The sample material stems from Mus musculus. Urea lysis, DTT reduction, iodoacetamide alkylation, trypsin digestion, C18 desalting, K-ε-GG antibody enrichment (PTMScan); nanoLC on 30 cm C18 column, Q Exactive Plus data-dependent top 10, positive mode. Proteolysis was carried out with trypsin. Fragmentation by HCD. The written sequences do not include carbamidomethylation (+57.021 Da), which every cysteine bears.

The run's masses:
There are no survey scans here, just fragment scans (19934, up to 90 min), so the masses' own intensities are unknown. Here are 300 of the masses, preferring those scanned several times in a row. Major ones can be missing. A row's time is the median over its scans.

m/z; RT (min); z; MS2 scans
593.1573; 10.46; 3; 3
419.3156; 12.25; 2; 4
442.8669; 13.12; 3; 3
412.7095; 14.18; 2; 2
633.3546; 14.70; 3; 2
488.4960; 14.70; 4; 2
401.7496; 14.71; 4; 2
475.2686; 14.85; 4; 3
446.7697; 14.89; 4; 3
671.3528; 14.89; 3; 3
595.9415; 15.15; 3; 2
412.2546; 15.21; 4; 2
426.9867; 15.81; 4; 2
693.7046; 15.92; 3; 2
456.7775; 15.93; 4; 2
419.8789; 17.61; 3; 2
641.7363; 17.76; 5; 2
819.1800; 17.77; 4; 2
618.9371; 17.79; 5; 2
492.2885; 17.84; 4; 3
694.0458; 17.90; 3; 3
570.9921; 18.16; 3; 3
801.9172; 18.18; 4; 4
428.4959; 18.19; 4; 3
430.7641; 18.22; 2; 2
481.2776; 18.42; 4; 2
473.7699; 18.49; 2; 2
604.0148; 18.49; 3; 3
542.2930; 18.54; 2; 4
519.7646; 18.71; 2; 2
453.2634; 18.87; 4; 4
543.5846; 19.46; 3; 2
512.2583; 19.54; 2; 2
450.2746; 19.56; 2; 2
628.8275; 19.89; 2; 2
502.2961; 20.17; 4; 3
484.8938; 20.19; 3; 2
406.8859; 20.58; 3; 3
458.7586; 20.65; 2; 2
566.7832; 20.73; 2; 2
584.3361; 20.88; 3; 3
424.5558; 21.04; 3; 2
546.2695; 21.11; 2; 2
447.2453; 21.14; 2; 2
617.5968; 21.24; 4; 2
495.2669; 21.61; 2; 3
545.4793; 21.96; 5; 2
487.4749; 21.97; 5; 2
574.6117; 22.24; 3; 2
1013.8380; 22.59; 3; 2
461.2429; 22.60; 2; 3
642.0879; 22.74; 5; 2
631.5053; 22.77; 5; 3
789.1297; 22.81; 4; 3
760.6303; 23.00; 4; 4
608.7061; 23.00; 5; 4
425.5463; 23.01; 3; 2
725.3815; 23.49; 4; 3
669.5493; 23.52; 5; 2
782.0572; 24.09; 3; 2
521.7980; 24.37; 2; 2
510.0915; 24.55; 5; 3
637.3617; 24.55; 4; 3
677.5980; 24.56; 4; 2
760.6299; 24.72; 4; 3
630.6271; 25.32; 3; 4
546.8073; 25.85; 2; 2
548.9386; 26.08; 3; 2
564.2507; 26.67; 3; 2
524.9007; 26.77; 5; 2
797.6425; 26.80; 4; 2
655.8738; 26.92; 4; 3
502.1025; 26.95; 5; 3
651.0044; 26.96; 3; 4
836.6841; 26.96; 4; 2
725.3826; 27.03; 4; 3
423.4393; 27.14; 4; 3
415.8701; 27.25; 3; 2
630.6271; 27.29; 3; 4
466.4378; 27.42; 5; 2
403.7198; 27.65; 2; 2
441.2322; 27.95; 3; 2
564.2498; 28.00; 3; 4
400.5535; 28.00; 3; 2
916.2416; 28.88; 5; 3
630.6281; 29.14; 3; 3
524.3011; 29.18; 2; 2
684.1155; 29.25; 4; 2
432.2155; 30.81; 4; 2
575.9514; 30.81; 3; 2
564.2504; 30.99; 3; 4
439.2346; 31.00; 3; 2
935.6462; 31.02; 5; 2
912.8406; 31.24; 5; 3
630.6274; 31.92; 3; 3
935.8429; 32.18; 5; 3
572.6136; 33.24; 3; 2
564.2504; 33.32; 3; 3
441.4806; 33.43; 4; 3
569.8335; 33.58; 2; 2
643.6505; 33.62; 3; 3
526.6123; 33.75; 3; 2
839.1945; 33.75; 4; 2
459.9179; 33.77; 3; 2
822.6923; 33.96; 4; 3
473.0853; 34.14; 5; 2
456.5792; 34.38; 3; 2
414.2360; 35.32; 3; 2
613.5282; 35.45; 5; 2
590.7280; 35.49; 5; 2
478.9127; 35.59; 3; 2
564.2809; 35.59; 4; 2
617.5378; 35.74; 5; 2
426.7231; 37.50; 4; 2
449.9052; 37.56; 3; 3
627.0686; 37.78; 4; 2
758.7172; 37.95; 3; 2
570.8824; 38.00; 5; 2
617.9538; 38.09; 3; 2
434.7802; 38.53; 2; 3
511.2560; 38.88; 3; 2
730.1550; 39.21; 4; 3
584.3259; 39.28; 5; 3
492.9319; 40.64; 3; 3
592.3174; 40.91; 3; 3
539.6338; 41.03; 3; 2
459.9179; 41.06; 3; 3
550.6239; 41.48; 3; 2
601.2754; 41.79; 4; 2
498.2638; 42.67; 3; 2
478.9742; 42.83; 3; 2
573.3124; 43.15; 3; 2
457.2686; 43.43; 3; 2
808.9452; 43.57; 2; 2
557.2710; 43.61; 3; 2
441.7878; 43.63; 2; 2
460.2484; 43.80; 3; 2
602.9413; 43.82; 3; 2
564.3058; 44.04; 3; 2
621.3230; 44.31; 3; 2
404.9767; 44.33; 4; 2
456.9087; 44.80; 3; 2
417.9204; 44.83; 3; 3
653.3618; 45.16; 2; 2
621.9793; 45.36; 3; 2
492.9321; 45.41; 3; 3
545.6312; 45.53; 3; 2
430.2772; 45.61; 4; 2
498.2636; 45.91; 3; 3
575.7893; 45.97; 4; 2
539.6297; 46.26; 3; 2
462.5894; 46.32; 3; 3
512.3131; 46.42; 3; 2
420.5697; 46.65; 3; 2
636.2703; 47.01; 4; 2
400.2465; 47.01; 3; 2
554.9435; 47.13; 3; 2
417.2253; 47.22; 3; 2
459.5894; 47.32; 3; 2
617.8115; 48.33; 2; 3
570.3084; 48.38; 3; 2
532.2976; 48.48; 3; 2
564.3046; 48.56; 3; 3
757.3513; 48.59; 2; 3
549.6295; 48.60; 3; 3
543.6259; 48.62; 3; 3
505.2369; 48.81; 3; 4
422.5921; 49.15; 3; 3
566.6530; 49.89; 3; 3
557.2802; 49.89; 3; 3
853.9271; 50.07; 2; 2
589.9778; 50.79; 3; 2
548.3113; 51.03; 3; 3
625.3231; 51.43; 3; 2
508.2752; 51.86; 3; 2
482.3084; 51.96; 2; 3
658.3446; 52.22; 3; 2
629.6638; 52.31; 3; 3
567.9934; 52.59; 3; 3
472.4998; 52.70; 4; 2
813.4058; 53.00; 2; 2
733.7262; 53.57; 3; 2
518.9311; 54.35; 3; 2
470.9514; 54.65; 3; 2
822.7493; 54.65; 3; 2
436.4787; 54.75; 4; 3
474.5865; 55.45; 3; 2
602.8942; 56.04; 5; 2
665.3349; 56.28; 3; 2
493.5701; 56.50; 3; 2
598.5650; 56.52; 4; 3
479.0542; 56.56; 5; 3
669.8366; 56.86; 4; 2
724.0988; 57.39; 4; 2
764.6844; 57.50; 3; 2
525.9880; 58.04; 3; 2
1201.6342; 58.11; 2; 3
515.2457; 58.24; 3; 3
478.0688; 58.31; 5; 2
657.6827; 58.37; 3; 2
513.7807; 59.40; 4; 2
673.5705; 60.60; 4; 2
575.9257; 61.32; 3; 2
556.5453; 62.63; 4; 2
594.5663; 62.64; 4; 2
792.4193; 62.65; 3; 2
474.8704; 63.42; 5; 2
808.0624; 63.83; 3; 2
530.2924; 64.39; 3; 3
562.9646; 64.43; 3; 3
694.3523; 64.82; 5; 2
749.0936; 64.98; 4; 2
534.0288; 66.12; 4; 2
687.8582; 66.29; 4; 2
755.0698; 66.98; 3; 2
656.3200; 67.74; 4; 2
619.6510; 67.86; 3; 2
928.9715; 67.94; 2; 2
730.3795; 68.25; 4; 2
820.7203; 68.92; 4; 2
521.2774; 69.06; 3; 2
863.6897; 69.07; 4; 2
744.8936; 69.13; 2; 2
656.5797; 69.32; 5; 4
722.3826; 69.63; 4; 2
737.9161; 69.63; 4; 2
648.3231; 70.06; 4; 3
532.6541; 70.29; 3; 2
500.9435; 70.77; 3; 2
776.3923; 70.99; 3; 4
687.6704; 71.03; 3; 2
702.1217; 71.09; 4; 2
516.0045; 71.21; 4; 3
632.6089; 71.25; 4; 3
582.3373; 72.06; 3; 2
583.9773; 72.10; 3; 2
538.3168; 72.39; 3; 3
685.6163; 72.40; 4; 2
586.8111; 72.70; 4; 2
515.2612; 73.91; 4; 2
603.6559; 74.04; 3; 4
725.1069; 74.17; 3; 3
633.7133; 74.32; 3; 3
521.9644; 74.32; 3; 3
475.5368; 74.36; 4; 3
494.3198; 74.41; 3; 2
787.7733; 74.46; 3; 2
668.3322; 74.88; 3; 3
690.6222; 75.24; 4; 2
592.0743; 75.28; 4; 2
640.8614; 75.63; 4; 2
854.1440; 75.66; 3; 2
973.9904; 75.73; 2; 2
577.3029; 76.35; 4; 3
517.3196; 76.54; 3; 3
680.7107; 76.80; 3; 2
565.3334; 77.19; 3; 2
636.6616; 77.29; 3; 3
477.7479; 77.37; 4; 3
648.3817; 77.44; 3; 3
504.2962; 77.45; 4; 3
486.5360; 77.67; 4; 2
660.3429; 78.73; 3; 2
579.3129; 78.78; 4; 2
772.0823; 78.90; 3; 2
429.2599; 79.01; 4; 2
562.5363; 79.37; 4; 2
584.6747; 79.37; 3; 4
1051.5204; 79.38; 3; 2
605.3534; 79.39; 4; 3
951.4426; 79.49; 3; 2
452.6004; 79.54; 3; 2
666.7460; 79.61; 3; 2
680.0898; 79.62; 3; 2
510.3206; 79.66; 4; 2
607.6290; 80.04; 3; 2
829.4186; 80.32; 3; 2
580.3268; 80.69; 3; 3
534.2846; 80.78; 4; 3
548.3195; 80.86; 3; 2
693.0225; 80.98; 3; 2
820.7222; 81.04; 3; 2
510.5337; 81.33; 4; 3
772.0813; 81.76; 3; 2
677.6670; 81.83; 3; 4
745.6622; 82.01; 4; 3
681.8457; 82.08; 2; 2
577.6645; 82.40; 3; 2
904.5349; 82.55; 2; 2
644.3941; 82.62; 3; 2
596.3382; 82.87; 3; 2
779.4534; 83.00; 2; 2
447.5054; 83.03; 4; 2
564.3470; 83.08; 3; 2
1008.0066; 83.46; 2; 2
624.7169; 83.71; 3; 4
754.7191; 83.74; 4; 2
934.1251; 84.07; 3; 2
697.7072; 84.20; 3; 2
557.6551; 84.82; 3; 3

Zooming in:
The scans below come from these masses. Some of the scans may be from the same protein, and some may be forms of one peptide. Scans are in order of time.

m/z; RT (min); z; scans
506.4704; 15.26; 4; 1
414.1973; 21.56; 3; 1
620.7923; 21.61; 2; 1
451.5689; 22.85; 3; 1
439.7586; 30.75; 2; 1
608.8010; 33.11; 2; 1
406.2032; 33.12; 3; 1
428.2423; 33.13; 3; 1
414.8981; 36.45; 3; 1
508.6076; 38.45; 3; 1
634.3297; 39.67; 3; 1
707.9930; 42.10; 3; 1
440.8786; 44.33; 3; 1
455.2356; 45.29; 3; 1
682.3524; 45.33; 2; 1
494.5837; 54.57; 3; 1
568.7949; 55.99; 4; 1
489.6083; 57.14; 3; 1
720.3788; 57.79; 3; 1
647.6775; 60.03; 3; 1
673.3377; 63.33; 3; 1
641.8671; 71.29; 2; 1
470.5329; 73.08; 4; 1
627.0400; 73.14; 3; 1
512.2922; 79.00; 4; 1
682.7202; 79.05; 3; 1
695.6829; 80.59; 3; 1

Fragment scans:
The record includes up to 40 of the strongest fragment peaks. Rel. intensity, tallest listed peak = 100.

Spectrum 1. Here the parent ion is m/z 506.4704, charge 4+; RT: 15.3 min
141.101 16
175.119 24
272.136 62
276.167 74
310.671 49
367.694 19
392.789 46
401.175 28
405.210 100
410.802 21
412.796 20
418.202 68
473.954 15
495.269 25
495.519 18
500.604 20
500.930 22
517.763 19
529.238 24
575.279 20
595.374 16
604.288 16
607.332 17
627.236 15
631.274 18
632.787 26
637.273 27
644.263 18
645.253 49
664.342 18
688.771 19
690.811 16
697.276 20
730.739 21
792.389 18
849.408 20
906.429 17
Ions assigned:
175.12,y1
276.17,y2
405.21,y3
367.69,y5 2+
849.41,y6
906.43,y7
517.76,y8 2+
575.28,y9 2+
632.79,y10 2+
272.14,b2
401.18,b3
529.24,b4
644.26,b5
645.25,b11 2+
688.77,b12 2+
627.24,b5-NH3
Suggested sequence: RDEQDDDDKGDSK[GG]ETR (prob. 98%)
Protein: Golgi phosphoprotein 3 (Golph3, Q9CRA5)

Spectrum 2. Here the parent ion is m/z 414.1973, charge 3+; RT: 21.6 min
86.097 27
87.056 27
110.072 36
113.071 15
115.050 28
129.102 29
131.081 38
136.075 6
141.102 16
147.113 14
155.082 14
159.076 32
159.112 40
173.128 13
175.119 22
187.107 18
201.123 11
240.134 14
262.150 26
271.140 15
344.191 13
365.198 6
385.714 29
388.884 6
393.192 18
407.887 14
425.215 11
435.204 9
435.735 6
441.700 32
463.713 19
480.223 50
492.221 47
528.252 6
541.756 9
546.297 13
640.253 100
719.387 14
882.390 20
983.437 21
Ions assigned:
175.12,y1
262.15,y2
393.19,y3
480.22,y4
640.25,y5
882.39,y6
441.70,y6 2+
983.44,y7
492.22,y7 2+
541.76,y8 2+
159.08,b2
240.13,b3-H2O
131.08,a2
159.11,int(SV-CO)
173.13,int(VT-CO)
187.11,int(SV)
201.12,int(VT)
344.19,int(TK[GG])
Suggested sequence: ASVTK[GG]CSMSR (prob. 99%)
Protein: Baculoviral IAP repeat-containing protein 1b (Naip2, Q9QUK4) (or a close relative)

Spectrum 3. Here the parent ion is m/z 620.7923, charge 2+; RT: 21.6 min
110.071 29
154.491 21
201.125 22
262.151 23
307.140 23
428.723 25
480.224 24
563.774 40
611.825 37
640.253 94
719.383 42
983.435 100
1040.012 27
Same neutral mass as scan 2, at another charge and at about the same time. The peaks in common include scan 2's y2, y4, y5 and y7.
Ions assigned:
262.15,y2
480.22,y4
640.25,y5
983.44,y7
201.13,int(VT)
Suggested sequence: ASVTK[GG]CSMSR (prob. 90%)
Protein: Baculoviral IAP repeat-containing protein 1b (Naip2, Q9QUK4) (or a close relative)

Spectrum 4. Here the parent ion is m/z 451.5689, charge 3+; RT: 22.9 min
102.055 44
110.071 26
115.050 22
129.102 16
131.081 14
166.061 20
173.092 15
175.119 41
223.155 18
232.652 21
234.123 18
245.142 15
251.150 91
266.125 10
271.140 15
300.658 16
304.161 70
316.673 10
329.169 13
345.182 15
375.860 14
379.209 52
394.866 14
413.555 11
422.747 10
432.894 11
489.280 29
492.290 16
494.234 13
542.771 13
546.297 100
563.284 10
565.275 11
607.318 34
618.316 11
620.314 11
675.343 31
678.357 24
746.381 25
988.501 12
Ions assigned:
175.12,y1
304.16,y2
546.30,y3
675.34,y4
746.38,y5
620.31,y9 2+
251.15,b2
379.21,b3
492.29,b4
607.32,b5
678.36,b6
329.17,y4-H2O 2+
542.77,y8-H2O 2+
223.16,a2
266.13,int(HQ)
494.23,int(HQLD)
102.06,Imm-E
110.07,Imm-H
Suggested sequence: LHQLDAEK[GG]ER (prob. 99%)
Protein: Tripeptidyl-peptidase 2 (Tpp2, Q64514)

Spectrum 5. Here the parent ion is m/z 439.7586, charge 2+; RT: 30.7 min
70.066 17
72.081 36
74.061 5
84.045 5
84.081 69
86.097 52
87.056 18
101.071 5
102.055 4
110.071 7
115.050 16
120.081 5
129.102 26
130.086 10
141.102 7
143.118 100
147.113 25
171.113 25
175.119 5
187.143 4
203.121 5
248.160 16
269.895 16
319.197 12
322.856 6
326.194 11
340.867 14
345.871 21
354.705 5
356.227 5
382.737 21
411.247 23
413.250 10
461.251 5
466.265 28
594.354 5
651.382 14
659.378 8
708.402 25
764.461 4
Ions assigned:
147.11,y1
248.16,y2
319.20,y3
466.27,y4
708.40,y5
354.71,y5 2+
411.25,y6 2+
171.11,b2
413.25,b3
129.10,y1-H2O
130.09,y1-NH3
143.12,a2
356.23,int(LK[GG])
461.25,int(K[GG]FA)
74.06,Imm-T
84.08,Imm-K-NH3
86.10,Imm-L/I
120.08,Imm-F
Suggested sequence: GLK[GG]FATK (prob. 99%)
Protein: Tripeptidyl-peptidase 2 (Tpp2, Q64514)

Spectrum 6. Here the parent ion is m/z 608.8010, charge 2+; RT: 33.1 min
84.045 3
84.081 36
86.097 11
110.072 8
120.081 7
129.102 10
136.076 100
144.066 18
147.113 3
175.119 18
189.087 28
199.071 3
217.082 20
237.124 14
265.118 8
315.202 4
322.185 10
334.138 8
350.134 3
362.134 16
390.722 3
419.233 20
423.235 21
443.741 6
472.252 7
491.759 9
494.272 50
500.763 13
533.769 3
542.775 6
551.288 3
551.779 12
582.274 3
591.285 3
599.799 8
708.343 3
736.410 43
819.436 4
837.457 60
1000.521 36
Ions assigned:
175.12,y1
322.19,y2
423.24,y3
494.27,y4
736.41,y5
837.46,y6
419.23,y6 2+
1000.52,y7
500.76,y7 2+
551.29,y8 2+
217.08,b2
491.76,y7-H2O 2+
542.78,y8-NH3 2+
199.07,b2-H2O
362.13,b3-H2O
189.09,a2
599.80,p-H2O 2+
237.12,int(TY-CO)
265.12,int(TY)
120.08,Imm-F
136.08,Imm-Y
Suggested sequence: DTYTK[GG]ATFR (prob. 99%)
Protein: Baculoviral IAP repeat-containing protein 1b (Naip2, Q9QUK4)

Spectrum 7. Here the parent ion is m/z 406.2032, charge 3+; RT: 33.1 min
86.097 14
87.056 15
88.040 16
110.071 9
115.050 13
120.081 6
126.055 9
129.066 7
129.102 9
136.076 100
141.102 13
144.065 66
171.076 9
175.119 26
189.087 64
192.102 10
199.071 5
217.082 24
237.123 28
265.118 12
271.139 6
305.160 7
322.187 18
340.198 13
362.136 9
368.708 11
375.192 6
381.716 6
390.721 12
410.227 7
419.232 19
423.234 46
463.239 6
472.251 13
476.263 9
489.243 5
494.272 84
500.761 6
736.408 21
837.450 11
The same neutral mass as scan 6, at another charge and at about the same time. The peaks in common include scan 6's y1, y2, y3, y4, y5, y6, y6 2+ and y7 2+.
Ions assigned:
175.12,y1
322.19,y2
423.23,y3
494.27,y4
736.41,y5
368.71,y5 2+
837.45,y6
419.23,y6 2+
500.76,y7 2+
217.08,b2
305.16,y2-NH3
476.26,y4-H2O
410.23,y6-H2O 2+
199.07,b2-H2O
362.14,b3-H2O
88.04,a1
189.09,a2
237.12,int(TY-CO)
265.12,int(TY)
120.08,Imm-F
136.08,Imm-Y
Suggested sequence: DTYTK[GG]ATFR (prob. 99%)
Protein: Baculoviral IAP repeat-containing protein 1b (Naip2, Q9QUK4)

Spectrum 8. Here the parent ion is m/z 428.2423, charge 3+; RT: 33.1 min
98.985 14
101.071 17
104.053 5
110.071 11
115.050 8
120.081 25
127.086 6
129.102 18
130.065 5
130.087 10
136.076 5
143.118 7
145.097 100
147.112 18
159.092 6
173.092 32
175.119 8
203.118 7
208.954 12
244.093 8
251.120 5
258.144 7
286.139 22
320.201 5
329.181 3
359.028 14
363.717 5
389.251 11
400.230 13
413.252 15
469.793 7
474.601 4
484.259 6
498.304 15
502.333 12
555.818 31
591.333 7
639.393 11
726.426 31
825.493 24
Ions assigned:
147.11,y1
389.25,y2
502.33,y3
639.39,y4
320.20,y4 2+
726.43,y5
363.72,y5 2+
825.49,y6
413.25,y6 2+
469.79,y7 2+
498.30,y8 2+
555.82,y9 2+
591.33,y10 2+
173.09,b2
129.10,y1-H2O
130.09,y1-NH3
145.10,a2
244.09,int(ADG)
286.14,int(DGI)
110.07,Imm-H
Suggested sequence: TADGIVSHLK[GG]K (prob. 99%)
Protein: Protein disulfide-isomerase A3 (Pdia3, P27773)

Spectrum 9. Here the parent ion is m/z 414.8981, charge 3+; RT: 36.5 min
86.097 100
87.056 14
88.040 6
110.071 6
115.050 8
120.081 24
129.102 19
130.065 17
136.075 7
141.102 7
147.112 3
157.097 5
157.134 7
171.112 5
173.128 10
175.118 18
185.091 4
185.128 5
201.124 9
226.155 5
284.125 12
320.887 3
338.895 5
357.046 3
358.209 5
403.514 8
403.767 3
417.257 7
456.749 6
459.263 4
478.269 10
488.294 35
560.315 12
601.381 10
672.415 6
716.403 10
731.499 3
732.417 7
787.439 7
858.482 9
Ions assigned:
175.12,y1
417.26,y2
488.29,y3
601.38,y4
672.42,y5
787.44,y6
858.48,y7
478.27,y8 2+
201.12,b2
173.13,a2
157.10,int(SP-CO)
157.13,int(AI-CO)
185.09,int(SP)
185.13,int(AI)
284.13,int(PAD)
86.10,Imm-L/I
88.04,Imm-D
Suggested sequence: LSSPADAIAK[GG]R (prob. 99%)
Protein: Nuclear factor interleukin-3-regulated protein (Nfil3, O08750)

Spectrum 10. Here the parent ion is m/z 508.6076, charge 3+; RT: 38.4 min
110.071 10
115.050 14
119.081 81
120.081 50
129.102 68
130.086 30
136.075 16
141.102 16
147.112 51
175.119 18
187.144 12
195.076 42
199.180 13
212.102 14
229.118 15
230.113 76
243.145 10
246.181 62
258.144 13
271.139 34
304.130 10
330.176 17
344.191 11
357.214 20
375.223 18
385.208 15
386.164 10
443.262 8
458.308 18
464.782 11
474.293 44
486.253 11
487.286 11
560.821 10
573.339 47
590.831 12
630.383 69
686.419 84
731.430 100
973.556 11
Ions assigned:
147.11,y1
246.18,y2
375.22,y3
474.29,y4
630.38,y6
731.43,y7
487.29,y8 2+
560.82,y9 2+
230.11,b2
129.10,y1-H2O
130.09,y1-NH3
357.21,y3-H2O
212.10,b2-H2O
386.16,b4-H2O
229.12,int(VE)
258.14,int(TGV)
344.19,int(K[GG]T)
385.21,int(GVVE)
120.08,Imm-F
Suggested sequence: TQSSFK[GG]TGVVEVK (prob. 99%)
Protein: Nuclear factor interleukin-3-regulated protein (Nfil3, O08750)

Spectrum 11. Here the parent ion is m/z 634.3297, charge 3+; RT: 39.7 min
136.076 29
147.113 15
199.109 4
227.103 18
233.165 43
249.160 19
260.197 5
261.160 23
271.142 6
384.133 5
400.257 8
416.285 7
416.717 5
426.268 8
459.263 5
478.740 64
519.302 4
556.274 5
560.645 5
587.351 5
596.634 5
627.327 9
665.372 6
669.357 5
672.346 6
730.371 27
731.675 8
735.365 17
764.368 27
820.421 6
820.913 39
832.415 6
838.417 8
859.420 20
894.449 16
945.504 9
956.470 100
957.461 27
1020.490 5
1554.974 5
Ions assigned:
147.11,y1
400.26,y4
730.37,y7
859.42,y8
956.47,y9
478.74,y9 2+
519.30,b3
735.37,b5
832.42,b6
416.72,b6 2+
945.50,b7
249.16,a2
199.11,int(EP-CO)
227.10,int(EP)
556.27,int(K[GG]SEP)
136.08,Imm-Y
Suggested sequence: YLK[GG]SEPIPESNEGPVK (prob. 90%)
Protein: Protein disulfide-isomerase A3 (Pdia3, P27773)

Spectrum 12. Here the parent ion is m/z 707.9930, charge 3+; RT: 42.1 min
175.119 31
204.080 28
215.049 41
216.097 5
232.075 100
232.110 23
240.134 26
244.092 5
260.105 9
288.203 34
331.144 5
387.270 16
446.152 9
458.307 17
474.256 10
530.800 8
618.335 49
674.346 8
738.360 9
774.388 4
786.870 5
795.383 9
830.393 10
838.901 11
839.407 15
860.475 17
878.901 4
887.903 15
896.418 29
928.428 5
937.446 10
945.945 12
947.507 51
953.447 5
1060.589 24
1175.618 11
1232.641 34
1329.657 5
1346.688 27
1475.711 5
Ions assigned:
175.12,y1
288.20,y2
387.27,y3
458.31,y4
618.34,y5
860.48,y6
947.51,y7
474.26,y7 2+
1060.59,y8
530.80,y8 2+
1175.62,y9
1232.64,y10
1346.69,y11
1475.71,y12
738.36,y12 2+
795.38,y13 2+
838.90,y14 2+
896.42,y15 2+
945.95,y16 2+
232.08,b2
331.14,b3
1329.66,y11-NH3
786.87,y13-NH3 2+
830.39,y14-NH3 2+
887.90,y15-NH3 2+
937.45,y16-NH3 2+
204.08,a2
216.10,int(NE-CO)
232.11,int(CV-CO)
244.09,int(NE)
260.11,int(CV)
446.15,int(DSNE)
839.41,y14 2+ isotope
Suggested sequence: ACVDSNENGDLSK[GG]CAVLR (prob. 99%)
Protein: Tripeptidyl-peptidase 2 (Tpp2, Q64514)

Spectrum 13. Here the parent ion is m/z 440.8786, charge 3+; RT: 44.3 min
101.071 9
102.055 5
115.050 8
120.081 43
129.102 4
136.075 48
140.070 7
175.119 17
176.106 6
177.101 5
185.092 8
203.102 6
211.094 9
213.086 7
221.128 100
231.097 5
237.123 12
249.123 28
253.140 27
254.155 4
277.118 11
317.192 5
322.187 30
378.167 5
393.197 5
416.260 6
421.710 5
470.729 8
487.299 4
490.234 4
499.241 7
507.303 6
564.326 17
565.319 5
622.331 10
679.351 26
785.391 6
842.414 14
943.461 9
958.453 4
Ions assigned:
175.12,y1
322.19,y2
564.33,y3
679.35,y4
842.41,y5
421.71,y5 2+
943.46,y6
249.12,b2
378.17,b3
221.13,a2
203.10,int(ET-CO)
213.09,int(ET-H2O)
231.10,int(ET)
277.12,int(FE)
102.06,Imm-E
120.08,Imm-F
136.08,Imm-Y
Suggested sequence: TFETYDK[GG]FR (prob. 99%)
Protein: Baculoviral IAP repeat-containing protein 1b (Naip2, Q9QUK4)

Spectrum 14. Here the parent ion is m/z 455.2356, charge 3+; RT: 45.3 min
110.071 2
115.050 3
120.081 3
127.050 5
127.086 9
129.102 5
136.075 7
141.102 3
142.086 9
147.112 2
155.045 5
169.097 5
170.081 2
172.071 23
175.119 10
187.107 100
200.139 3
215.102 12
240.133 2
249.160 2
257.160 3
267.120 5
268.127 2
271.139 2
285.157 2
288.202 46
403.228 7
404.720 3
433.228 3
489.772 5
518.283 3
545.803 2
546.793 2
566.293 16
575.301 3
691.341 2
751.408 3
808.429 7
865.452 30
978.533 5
Ions assigned:
175.12,y1
288.20,y2
403.23,y3
566.29,y4
808.43,y5
404.72,y5 2+
865.45,y6
433.23,y6 2+
978.53,y7
489.77,y7 2+
546.79,y8 2+
575.30,y9 2+
215.10,b2
187.11,a2
172.07,int(GN)
271.14,int(VGN)
285.16,int(GNI)
136.08,Imm-Y
Suggested sequence: DVGNIGK[GG]YDIR (prob. 99%)
Protein: Baculoviral IAP repeat-containing protein 1b (Naip2, Q9QUK4) (or a close relative)

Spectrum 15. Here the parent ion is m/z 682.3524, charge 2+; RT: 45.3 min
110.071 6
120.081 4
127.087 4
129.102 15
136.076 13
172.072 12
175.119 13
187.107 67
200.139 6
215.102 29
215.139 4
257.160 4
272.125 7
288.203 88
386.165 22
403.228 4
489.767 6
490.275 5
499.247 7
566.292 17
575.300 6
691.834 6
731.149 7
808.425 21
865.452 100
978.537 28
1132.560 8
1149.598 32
Same neutral mass as scan 14, at another charge and at about the same time. Shared peaks include that scan's y2, y3, y4, y5, y6, y7, y7 2+ and y9 2+.
Ions assigned:
175.12,y1
288.20,y2
403.23,y3
566.29,y4
808.43,y5
865.45,y6
978.54,y7
489.77,y7 2+
1149.60,y9
575.30,y9 2+
215.10,b2
272.13,b3
386.17,b4
499.25,b5
1132.56,y9-NH3
187.11,a2
172.07,int(GN)
136.08,Imm-Y
Suggested sequence: DVGNIGK[GG]YDIR (prob. 99%)
Protein: Baculoviral IAP repeat-containing protein 1b (Naip2, Q9QUK4) (or a close relative)

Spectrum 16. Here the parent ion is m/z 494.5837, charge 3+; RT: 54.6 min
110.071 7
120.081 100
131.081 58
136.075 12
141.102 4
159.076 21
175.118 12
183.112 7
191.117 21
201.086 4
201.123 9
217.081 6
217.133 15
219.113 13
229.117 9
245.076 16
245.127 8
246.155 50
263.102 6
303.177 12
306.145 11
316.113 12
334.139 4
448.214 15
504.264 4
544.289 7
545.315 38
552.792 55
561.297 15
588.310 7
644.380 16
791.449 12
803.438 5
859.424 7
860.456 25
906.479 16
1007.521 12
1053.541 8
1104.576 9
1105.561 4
Ions assigned:
175.12,y1
303.18,y2
545.32,y3
644.38,y4
791.45,y5
906.48,y6
1053.54,y7
229.12,b2
201.12,a2
316.11,int(DEA)
334.14,int(AFD)
120.08,Imm-F
Suggested sequence: LDEAFDFVK[GG]QR (prob. 99%)
Protein: Dual specificity protein phosphatase 2 (Dusp2, Q05922)

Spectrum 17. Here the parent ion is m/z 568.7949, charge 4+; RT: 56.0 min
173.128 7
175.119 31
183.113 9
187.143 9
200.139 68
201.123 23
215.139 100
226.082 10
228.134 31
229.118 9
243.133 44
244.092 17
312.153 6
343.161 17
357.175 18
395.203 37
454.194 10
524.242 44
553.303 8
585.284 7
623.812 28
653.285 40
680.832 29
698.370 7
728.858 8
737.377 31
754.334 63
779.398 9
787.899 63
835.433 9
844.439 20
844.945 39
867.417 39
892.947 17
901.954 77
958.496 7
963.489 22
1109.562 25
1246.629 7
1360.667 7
Ions assigned:
175.12,y1
395.20,y3
524.24,y4
653.29,y5
754.33,y6
867.42,y7
1109.56,y8
623.81,y9 2+
1360.67,y10
680.83,y10 2+
737.38,y11 2+
787.90,y12 2+
844.44,y13 2+
901.95,y14 2+
958.50,y15 2+
243.13,b2
357.18,b3
585.28,b5
698.37,b6
728.86,y11-NH3 2+
835.43,y13-H2O 2+
892.95,y14-H2O 2+
215.14,a2
200.14,int(NL-CO)
201.12,int(LD-CO)
226.08,int(EN-H2O)
228.13,int(NL)
229.12,int(LD)
244.09,int(EN)
343.16,int(NLD)
844.95,y13 2+ isotope
Suggested sequence: LENLDLTLNHK[GG]ITEEGYR (prob. 99%)
Protein: Baculoviral IAP repeat-containing protein 1b (Naip2, Q9QUK4)

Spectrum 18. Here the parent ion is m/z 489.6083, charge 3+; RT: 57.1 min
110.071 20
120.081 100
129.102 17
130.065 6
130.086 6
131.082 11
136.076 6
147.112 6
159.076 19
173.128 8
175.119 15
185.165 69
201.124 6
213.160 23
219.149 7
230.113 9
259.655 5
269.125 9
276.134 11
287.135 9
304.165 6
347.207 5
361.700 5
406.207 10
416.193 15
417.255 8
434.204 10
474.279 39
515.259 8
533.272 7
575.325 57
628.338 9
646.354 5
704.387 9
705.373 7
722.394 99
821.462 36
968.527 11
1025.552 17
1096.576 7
Ions assigned:
175.12,y1
417.26,y2
474.28,y3
575.33,y4
722.39,y5
361.70,y5 2+
821.46,y6
968.53,y7
1025.55,y8
213.16,b2
646.35,b7
704.39,y5-H2O
705.37,y5-NH3
628.34,b7-H2O
185.17,a2
131.08,int(SA-CO)
159.08,int(SA)
173.13,int(LS-CO)
201.12,int(LS)
230.11,int(SAA)
276.13,int(AGF)
287.14,int(SAAG)
304.17,int(GFV)
120.08,Imm-F
Suggested sequence: VLSAAGFVFTGK[GG]R (prob. 99%)
Protein: Baculoviral IAP repeat-containing protein 1b (Naip2, Q9QUK4) (or a close relative)

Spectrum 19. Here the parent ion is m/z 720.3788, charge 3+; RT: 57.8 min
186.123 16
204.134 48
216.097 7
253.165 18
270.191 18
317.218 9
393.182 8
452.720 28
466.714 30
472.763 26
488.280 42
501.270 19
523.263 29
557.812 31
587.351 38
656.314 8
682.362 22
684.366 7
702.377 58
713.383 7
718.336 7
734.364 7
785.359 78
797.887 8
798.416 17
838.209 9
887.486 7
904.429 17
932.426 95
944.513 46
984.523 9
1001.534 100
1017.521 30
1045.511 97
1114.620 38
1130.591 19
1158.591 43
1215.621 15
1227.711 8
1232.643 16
Ions assigned:
204.13,y2
317.22,y3
488.28,y5
587.35,y6
702.38,y7
944.51,y8
472.76,y8 2+
1001.53,y9
501.27,y9 2+
1114.62,y10
557.81,y10 2+
1227.71,y11
270.19,b2
656.31,b5
785.36,b6
393.18,b6 2+
932.43,b7
466.71,b7 2+
1045.51,b8
523.26,b8 2+
1158.59,b9
1215.62,b10
186.12,y2-H2O
684.37,y7-H2O
253.17,b2-NH3
904.43,a7
1017.52,a8
Suggested sequence: LRPECEFLLGK[GG]DVGNIGK (prob. 99%)
Protein: Baculoviral IAP repeat-containing protein 1b (Naip2, Q9QUK4)

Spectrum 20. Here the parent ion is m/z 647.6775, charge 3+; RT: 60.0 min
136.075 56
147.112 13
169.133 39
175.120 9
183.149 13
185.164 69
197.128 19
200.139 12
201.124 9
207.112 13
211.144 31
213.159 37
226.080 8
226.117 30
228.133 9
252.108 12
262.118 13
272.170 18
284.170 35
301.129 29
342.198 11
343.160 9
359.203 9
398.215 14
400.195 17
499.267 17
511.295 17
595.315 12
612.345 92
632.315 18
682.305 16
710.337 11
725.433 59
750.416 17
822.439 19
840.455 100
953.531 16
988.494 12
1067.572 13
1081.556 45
Ions assigned:
147.11,y1
284.17,y2
398.22,y3
511.30,y4
612.35,y5
725.43,y6
840.46,y7
953.53,y8
1067.57,y9
262.12,b3
632.32,b5
988.49,b8
595.32,y5-NH3
822.44,y7-H2O
200.14,int(NL-CO)
228.13,int(NL)
252.11,int(NH)
342.20,int(LDL)
343.16,int(NLD)
Suggested sequence: GGFQK[GG]LENLDLTLNHK (prob. 99%)
Protein: Baculoviral IAP repeat-containing protein 1b (Naip2, Q9QUK4)

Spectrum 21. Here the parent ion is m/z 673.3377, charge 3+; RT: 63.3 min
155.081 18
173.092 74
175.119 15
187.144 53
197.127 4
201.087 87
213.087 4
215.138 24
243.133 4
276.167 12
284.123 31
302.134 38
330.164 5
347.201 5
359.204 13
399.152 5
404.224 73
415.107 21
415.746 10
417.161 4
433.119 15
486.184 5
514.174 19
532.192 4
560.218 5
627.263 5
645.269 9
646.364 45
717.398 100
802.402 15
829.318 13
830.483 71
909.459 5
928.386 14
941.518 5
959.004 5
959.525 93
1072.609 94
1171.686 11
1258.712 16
Ions assigned:
175.12,y1
276.17,y2
347.20,y3
404.22,y4
646.36,y5
717.40,y6
359.20,y6 2+
830.48,y7
415.75,y7 2+
959.53,y8
1072.61,y9
1171.69,y10
1258.71,y11
802.40,y14 2+
909.46,y16 2+
201.09,b2
302.13,b3
645.27,b6
941.52,y8-H2O
284.12,b3-H2O
627.26,b6-H2O
829.32,b8-H2O
928.39,b9-H2O
173.09,a2
187.14,int(TL-CO)
197.13,int(TL-H2O)
215.14,int(TL)
243.13,int(LE)
330.16,int(TLD)
417.16,int(DDSV)
433.12,int(DDDS)
Suggested sequence: AETLDDDSVLEIAK[GG]GATR (prob. 99%)
Protein: Baculoviral IAP repeat-containing protein 1b (Naip2, Q9QUK4)

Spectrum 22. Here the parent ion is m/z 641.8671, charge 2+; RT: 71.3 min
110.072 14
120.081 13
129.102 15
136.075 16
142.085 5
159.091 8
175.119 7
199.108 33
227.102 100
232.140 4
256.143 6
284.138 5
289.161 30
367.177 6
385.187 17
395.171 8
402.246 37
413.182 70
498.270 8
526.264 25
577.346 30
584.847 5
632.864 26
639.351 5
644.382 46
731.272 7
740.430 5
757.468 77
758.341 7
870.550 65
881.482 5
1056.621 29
Ions assigned:
175.12,y1
232.14,y2
289.16,y3
402.25,y4
881.48,b7
632.86,p-H2O 2+
Suggested sequence: SPRRMRPLGGR (prob. 35%); else WLEPLK[GG]NLR (prob. 30%)
The evidence is split between these peptides.

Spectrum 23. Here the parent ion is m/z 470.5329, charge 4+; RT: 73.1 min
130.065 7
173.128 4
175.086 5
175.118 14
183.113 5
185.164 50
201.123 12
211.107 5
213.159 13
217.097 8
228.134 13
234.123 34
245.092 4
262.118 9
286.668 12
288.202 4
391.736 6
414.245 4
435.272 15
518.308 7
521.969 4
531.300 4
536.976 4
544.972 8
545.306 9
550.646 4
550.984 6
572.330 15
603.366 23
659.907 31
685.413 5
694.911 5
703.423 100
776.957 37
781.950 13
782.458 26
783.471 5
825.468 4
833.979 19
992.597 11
Ions assigned:
175.12,y1
288.20,y2
435.27,y3
572.33,y4
286.67,y4 2+
685.41,y5
782.46,y6
391.74,y6 2+
992.60,y8
603.37,y10 2+
659.91,y11 2+
703.42,y12 2+
776.96,y13 2+
518.31,y13 3+
833.98,y14 2+
213.16,b2
694.91,y12-NH3 2+
825.47,y14-NH3 2+
185.16,a2
173.13,int(SL-CO)
183.11,int(SL-H2O)
201.12,int(SL)
228.13,int(LN)
234.12,int(NF-CO)
262.12,int(NF)
414.25,int(SLGR)
Suggested sequence: VLNFSLGRPLPLHFLR (prob. 99%)
Protein: G2/mitotic-specific cyclin-B1 (Ccnb1, P24860)

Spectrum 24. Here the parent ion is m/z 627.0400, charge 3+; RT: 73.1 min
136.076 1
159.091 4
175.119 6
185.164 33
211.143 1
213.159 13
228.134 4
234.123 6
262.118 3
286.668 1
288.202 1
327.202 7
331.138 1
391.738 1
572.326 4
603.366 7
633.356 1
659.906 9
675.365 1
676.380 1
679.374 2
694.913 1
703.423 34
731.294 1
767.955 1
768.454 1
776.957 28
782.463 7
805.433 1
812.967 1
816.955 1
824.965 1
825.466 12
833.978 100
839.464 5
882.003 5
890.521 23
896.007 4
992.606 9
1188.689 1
Same neutral mass as scan 23, at another charge and at about the same time. Shared peaks include that scan's y6, y6 2+, y8, y10 2+, y11 2+, y12 2+, y13 2+ and y14 2+.
Ions assigned:
175.12,y1
288.20,y2
572.33,y4
286.67,y4 2+
782.46,y6
391.74,y6 2+
992.61,y8
603.37,y10 2+
659.91,y11 2+
703.42,y12 2+
776.96,y13 2+
833.98,y14 2+
890.52,y15 2+
213.16,b2
327.20,b3
1188.69,y10-NH3
694.91,y12-NH3 2+
767.96,y13-H2O 2+
824.97,y14-H2O 2+
825.47,y14-NH3 2+
882.00,y15-NH3 2+
185.16,a2
211.14,int(PL)
228.13,int(LN)
234.12,int(NF-CO)
262.12,int(NF)
768.45,y13-H2O 2+ isotope
Suggested sequence: VLNFSLGRPLPLHFLR (prob. 99%)
Protein: G2/mitotic-specific cyclin-B1 (Ccnb1, P24860)

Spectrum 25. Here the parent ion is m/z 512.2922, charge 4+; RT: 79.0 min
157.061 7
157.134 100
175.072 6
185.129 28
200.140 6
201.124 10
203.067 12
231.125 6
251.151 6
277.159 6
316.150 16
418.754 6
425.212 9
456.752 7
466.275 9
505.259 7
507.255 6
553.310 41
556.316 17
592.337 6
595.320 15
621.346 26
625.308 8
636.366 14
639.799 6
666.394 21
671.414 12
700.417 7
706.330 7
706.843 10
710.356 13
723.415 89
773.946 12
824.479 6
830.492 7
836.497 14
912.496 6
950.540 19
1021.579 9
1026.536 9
Ions assigned:
466.28,y3
553.31,y4
277.16,y4 2+
666.39,y5
723.42,y6
836.50,y7
418.75,y7 2+
950.54,y8
1021.58,y9
636.37,y11 2+
700.42,y12 2+
773.95,y13 2+
830.49,y14 2+
592.34,y15 3+
621.35,y16 3+
185.13,b2
912.50,b8
456.75,b8 2+
157.13,a2
175.07,int(SD-CO)
201.12,int(LS)
203.07,int(SD)
251.15,int(HL)
316.15,int(LSD)
Suggested sequence: ALSDLFKHLANIGLSYRK (prob. 99%)
Protein: Midasin (Mdn1, A2ANY6)

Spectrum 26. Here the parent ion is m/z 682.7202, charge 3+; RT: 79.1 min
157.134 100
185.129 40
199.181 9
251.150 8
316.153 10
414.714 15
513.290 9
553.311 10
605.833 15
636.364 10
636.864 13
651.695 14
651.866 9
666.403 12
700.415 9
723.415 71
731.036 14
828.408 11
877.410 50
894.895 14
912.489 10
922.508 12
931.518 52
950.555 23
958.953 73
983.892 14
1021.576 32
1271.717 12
Same neutral mass as scan 25, at another charge and at about the same time. Recurring here: that scan's b8, y4, y5, y6, y8, y9, y11 2+ and y12 2+.
Ions assigned:
553.31,y4
666.40,y5
723.42,y6
950.56,y8
1021.58,y9
1271.72,y11
636.36,y11 2+
700.42,y12 2+
931.52,y16 2+
185.13,b2
912.49,b8
513.29,b9 2+
605.83,b11 2+
922.51,y16-H2O 2+
157.13,a2
251.15,int(HL)
316.15,int(LSD)
636.86,y11 2+ isotope
Suggested sequence: ALSDLFKHLANIGLSYRK (prob. 99%)
Protein: Midasin (Mdn1, A2ANY6)

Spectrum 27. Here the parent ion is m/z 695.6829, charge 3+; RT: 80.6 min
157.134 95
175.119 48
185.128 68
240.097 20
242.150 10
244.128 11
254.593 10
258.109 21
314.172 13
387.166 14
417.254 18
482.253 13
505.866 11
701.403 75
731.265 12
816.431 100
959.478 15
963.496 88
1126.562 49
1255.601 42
Ions assigned:
175.12,y1
417.25,y2
701.40,y5
816.43,y6
963.50,y7
482.25,y7 2+
1126.56,y8
1255.60,y9
185.13,b2
314.17,b3
959.48,b8
157.13,a2
240.10,int(EQ-H2O)
242.15,int(LQ)
258.11,int(EQ)
Suggested sequence: ALEQFLQEYFDGNLK[GG]R (prob. 99%)
Protein: Protein disulfide-isomerase A3 (Pdia3, P27773)

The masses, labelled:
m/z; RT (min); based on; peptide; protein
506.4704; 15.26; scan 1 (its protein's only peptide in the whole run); RDEQDDDDKGDSK[GG]ETR; Golph3 (rests on one peptide)
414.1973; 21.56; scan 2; ASVTK[GG]CSMSR; Naip2 (or a close relative)
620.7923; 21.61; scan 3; ASVTK[GG]CSMSR; Naip2 (or a close relative)
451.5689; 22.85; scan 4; LHQLDAEK[GG]ER; Tpp2
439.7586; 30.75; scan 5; GLK[GG]FATK; Tpp2
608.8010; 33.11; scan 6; DTYTK[GG]ATFR; Naip2
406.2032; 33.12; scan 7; DTYTK[GG]ATFR; Naip2
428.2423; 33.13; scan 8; TADGIVSHLK[GG]K; Pdia3
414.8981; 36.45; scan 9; LSSPADAIAK[GG]R; Nfil3
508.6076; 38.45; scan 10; TQSSFK[GG]TGVVEVK; Nfil3
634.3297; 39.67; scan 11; YLK[GG]SEPIPESNEGPVK; Pdia3
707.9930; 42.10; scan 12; ACVDSNENGDLSK[GG]CAVLR; Tpp2
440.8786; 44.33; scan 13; TFETYDK[GG]FR; Naip2
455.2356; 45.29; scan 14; DVGNIGK[GG]YDIR; Naip2 (or a close relative)
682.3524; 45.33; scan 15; DVGNIGK[GG]YDIR; Naip2 (or a close relative)
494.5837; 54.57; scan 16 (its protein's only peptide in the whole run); LDEAFDFVK[GG]QR; Dusp2 (rests on one peptide)
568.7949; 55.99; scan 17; LENLDLTLNHK[GG]ITEEGYR; Naip2
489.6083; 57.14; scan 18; VLSAAGFVFTGK[GG]R; Naip2 (or a close relative)
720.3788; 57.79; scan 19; LRPECEFLLGK[GG]DVGNIGK; Naip2
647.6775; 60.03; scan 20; GGFQK[GG]LENLDLTLNHK; Naip2
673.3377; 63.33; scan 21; AETLDDDSVLEIAK[GG]GATR; Naip2
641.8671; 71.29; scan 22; SPRRMRPLGGR (only a guess); -
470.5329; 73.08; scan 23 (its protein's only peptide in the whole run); VLNFSLGRPLPLHFLR; Ccnb1 (rests on one peptide)
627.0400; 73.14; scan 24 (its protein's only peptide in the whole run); VLNFSLGRPLPLHFLR; Ccnb1 (rests on one peptide)
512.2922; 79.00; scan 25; ALSDLFKHLANIGLSYRK; Mdn1
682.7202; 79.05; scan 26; ALSDLFKHLANIGLSYRK; Mdn1
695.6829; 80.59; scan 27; ALEQFLQEYFDGNLK[GG]R; Pdia3

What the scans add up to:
- Scans 2, 3, 6, 7, 13, 14, 15, 17, 18, 19, 20 and 21: 9 peptides of Baculoviral IAP repeat-containing protein 1b (Naip2, Q9QUK4). These scans cover residues 66-74, 120-141, 180-192, 453-461, 1097-1106 and 1315-1355 of its 1447 residues. 3 of the peptides could also come from a close relative.
- Scans 4, 5 and 12: 3 peptides of Tripeptidyl-peptidase 2 (Tpp2, Q64514). These scans cover residues 208-225, 1073-1082 and 1211-1217 of its 1262 residues.
- Scans 8, 11 and 27: 3 peptides of Protein disulfide-isomerase A3 (Pdia3, P27773). These scans cover residues 120-130 and 348-379 of its 505 residues.
- Scans 9 and 10: 2 peptides of Nuclear factor interleukin-3-regulated protein (Nfil3, O08750). These scans cover residues 351-361 and 407-419 of its 462 residues.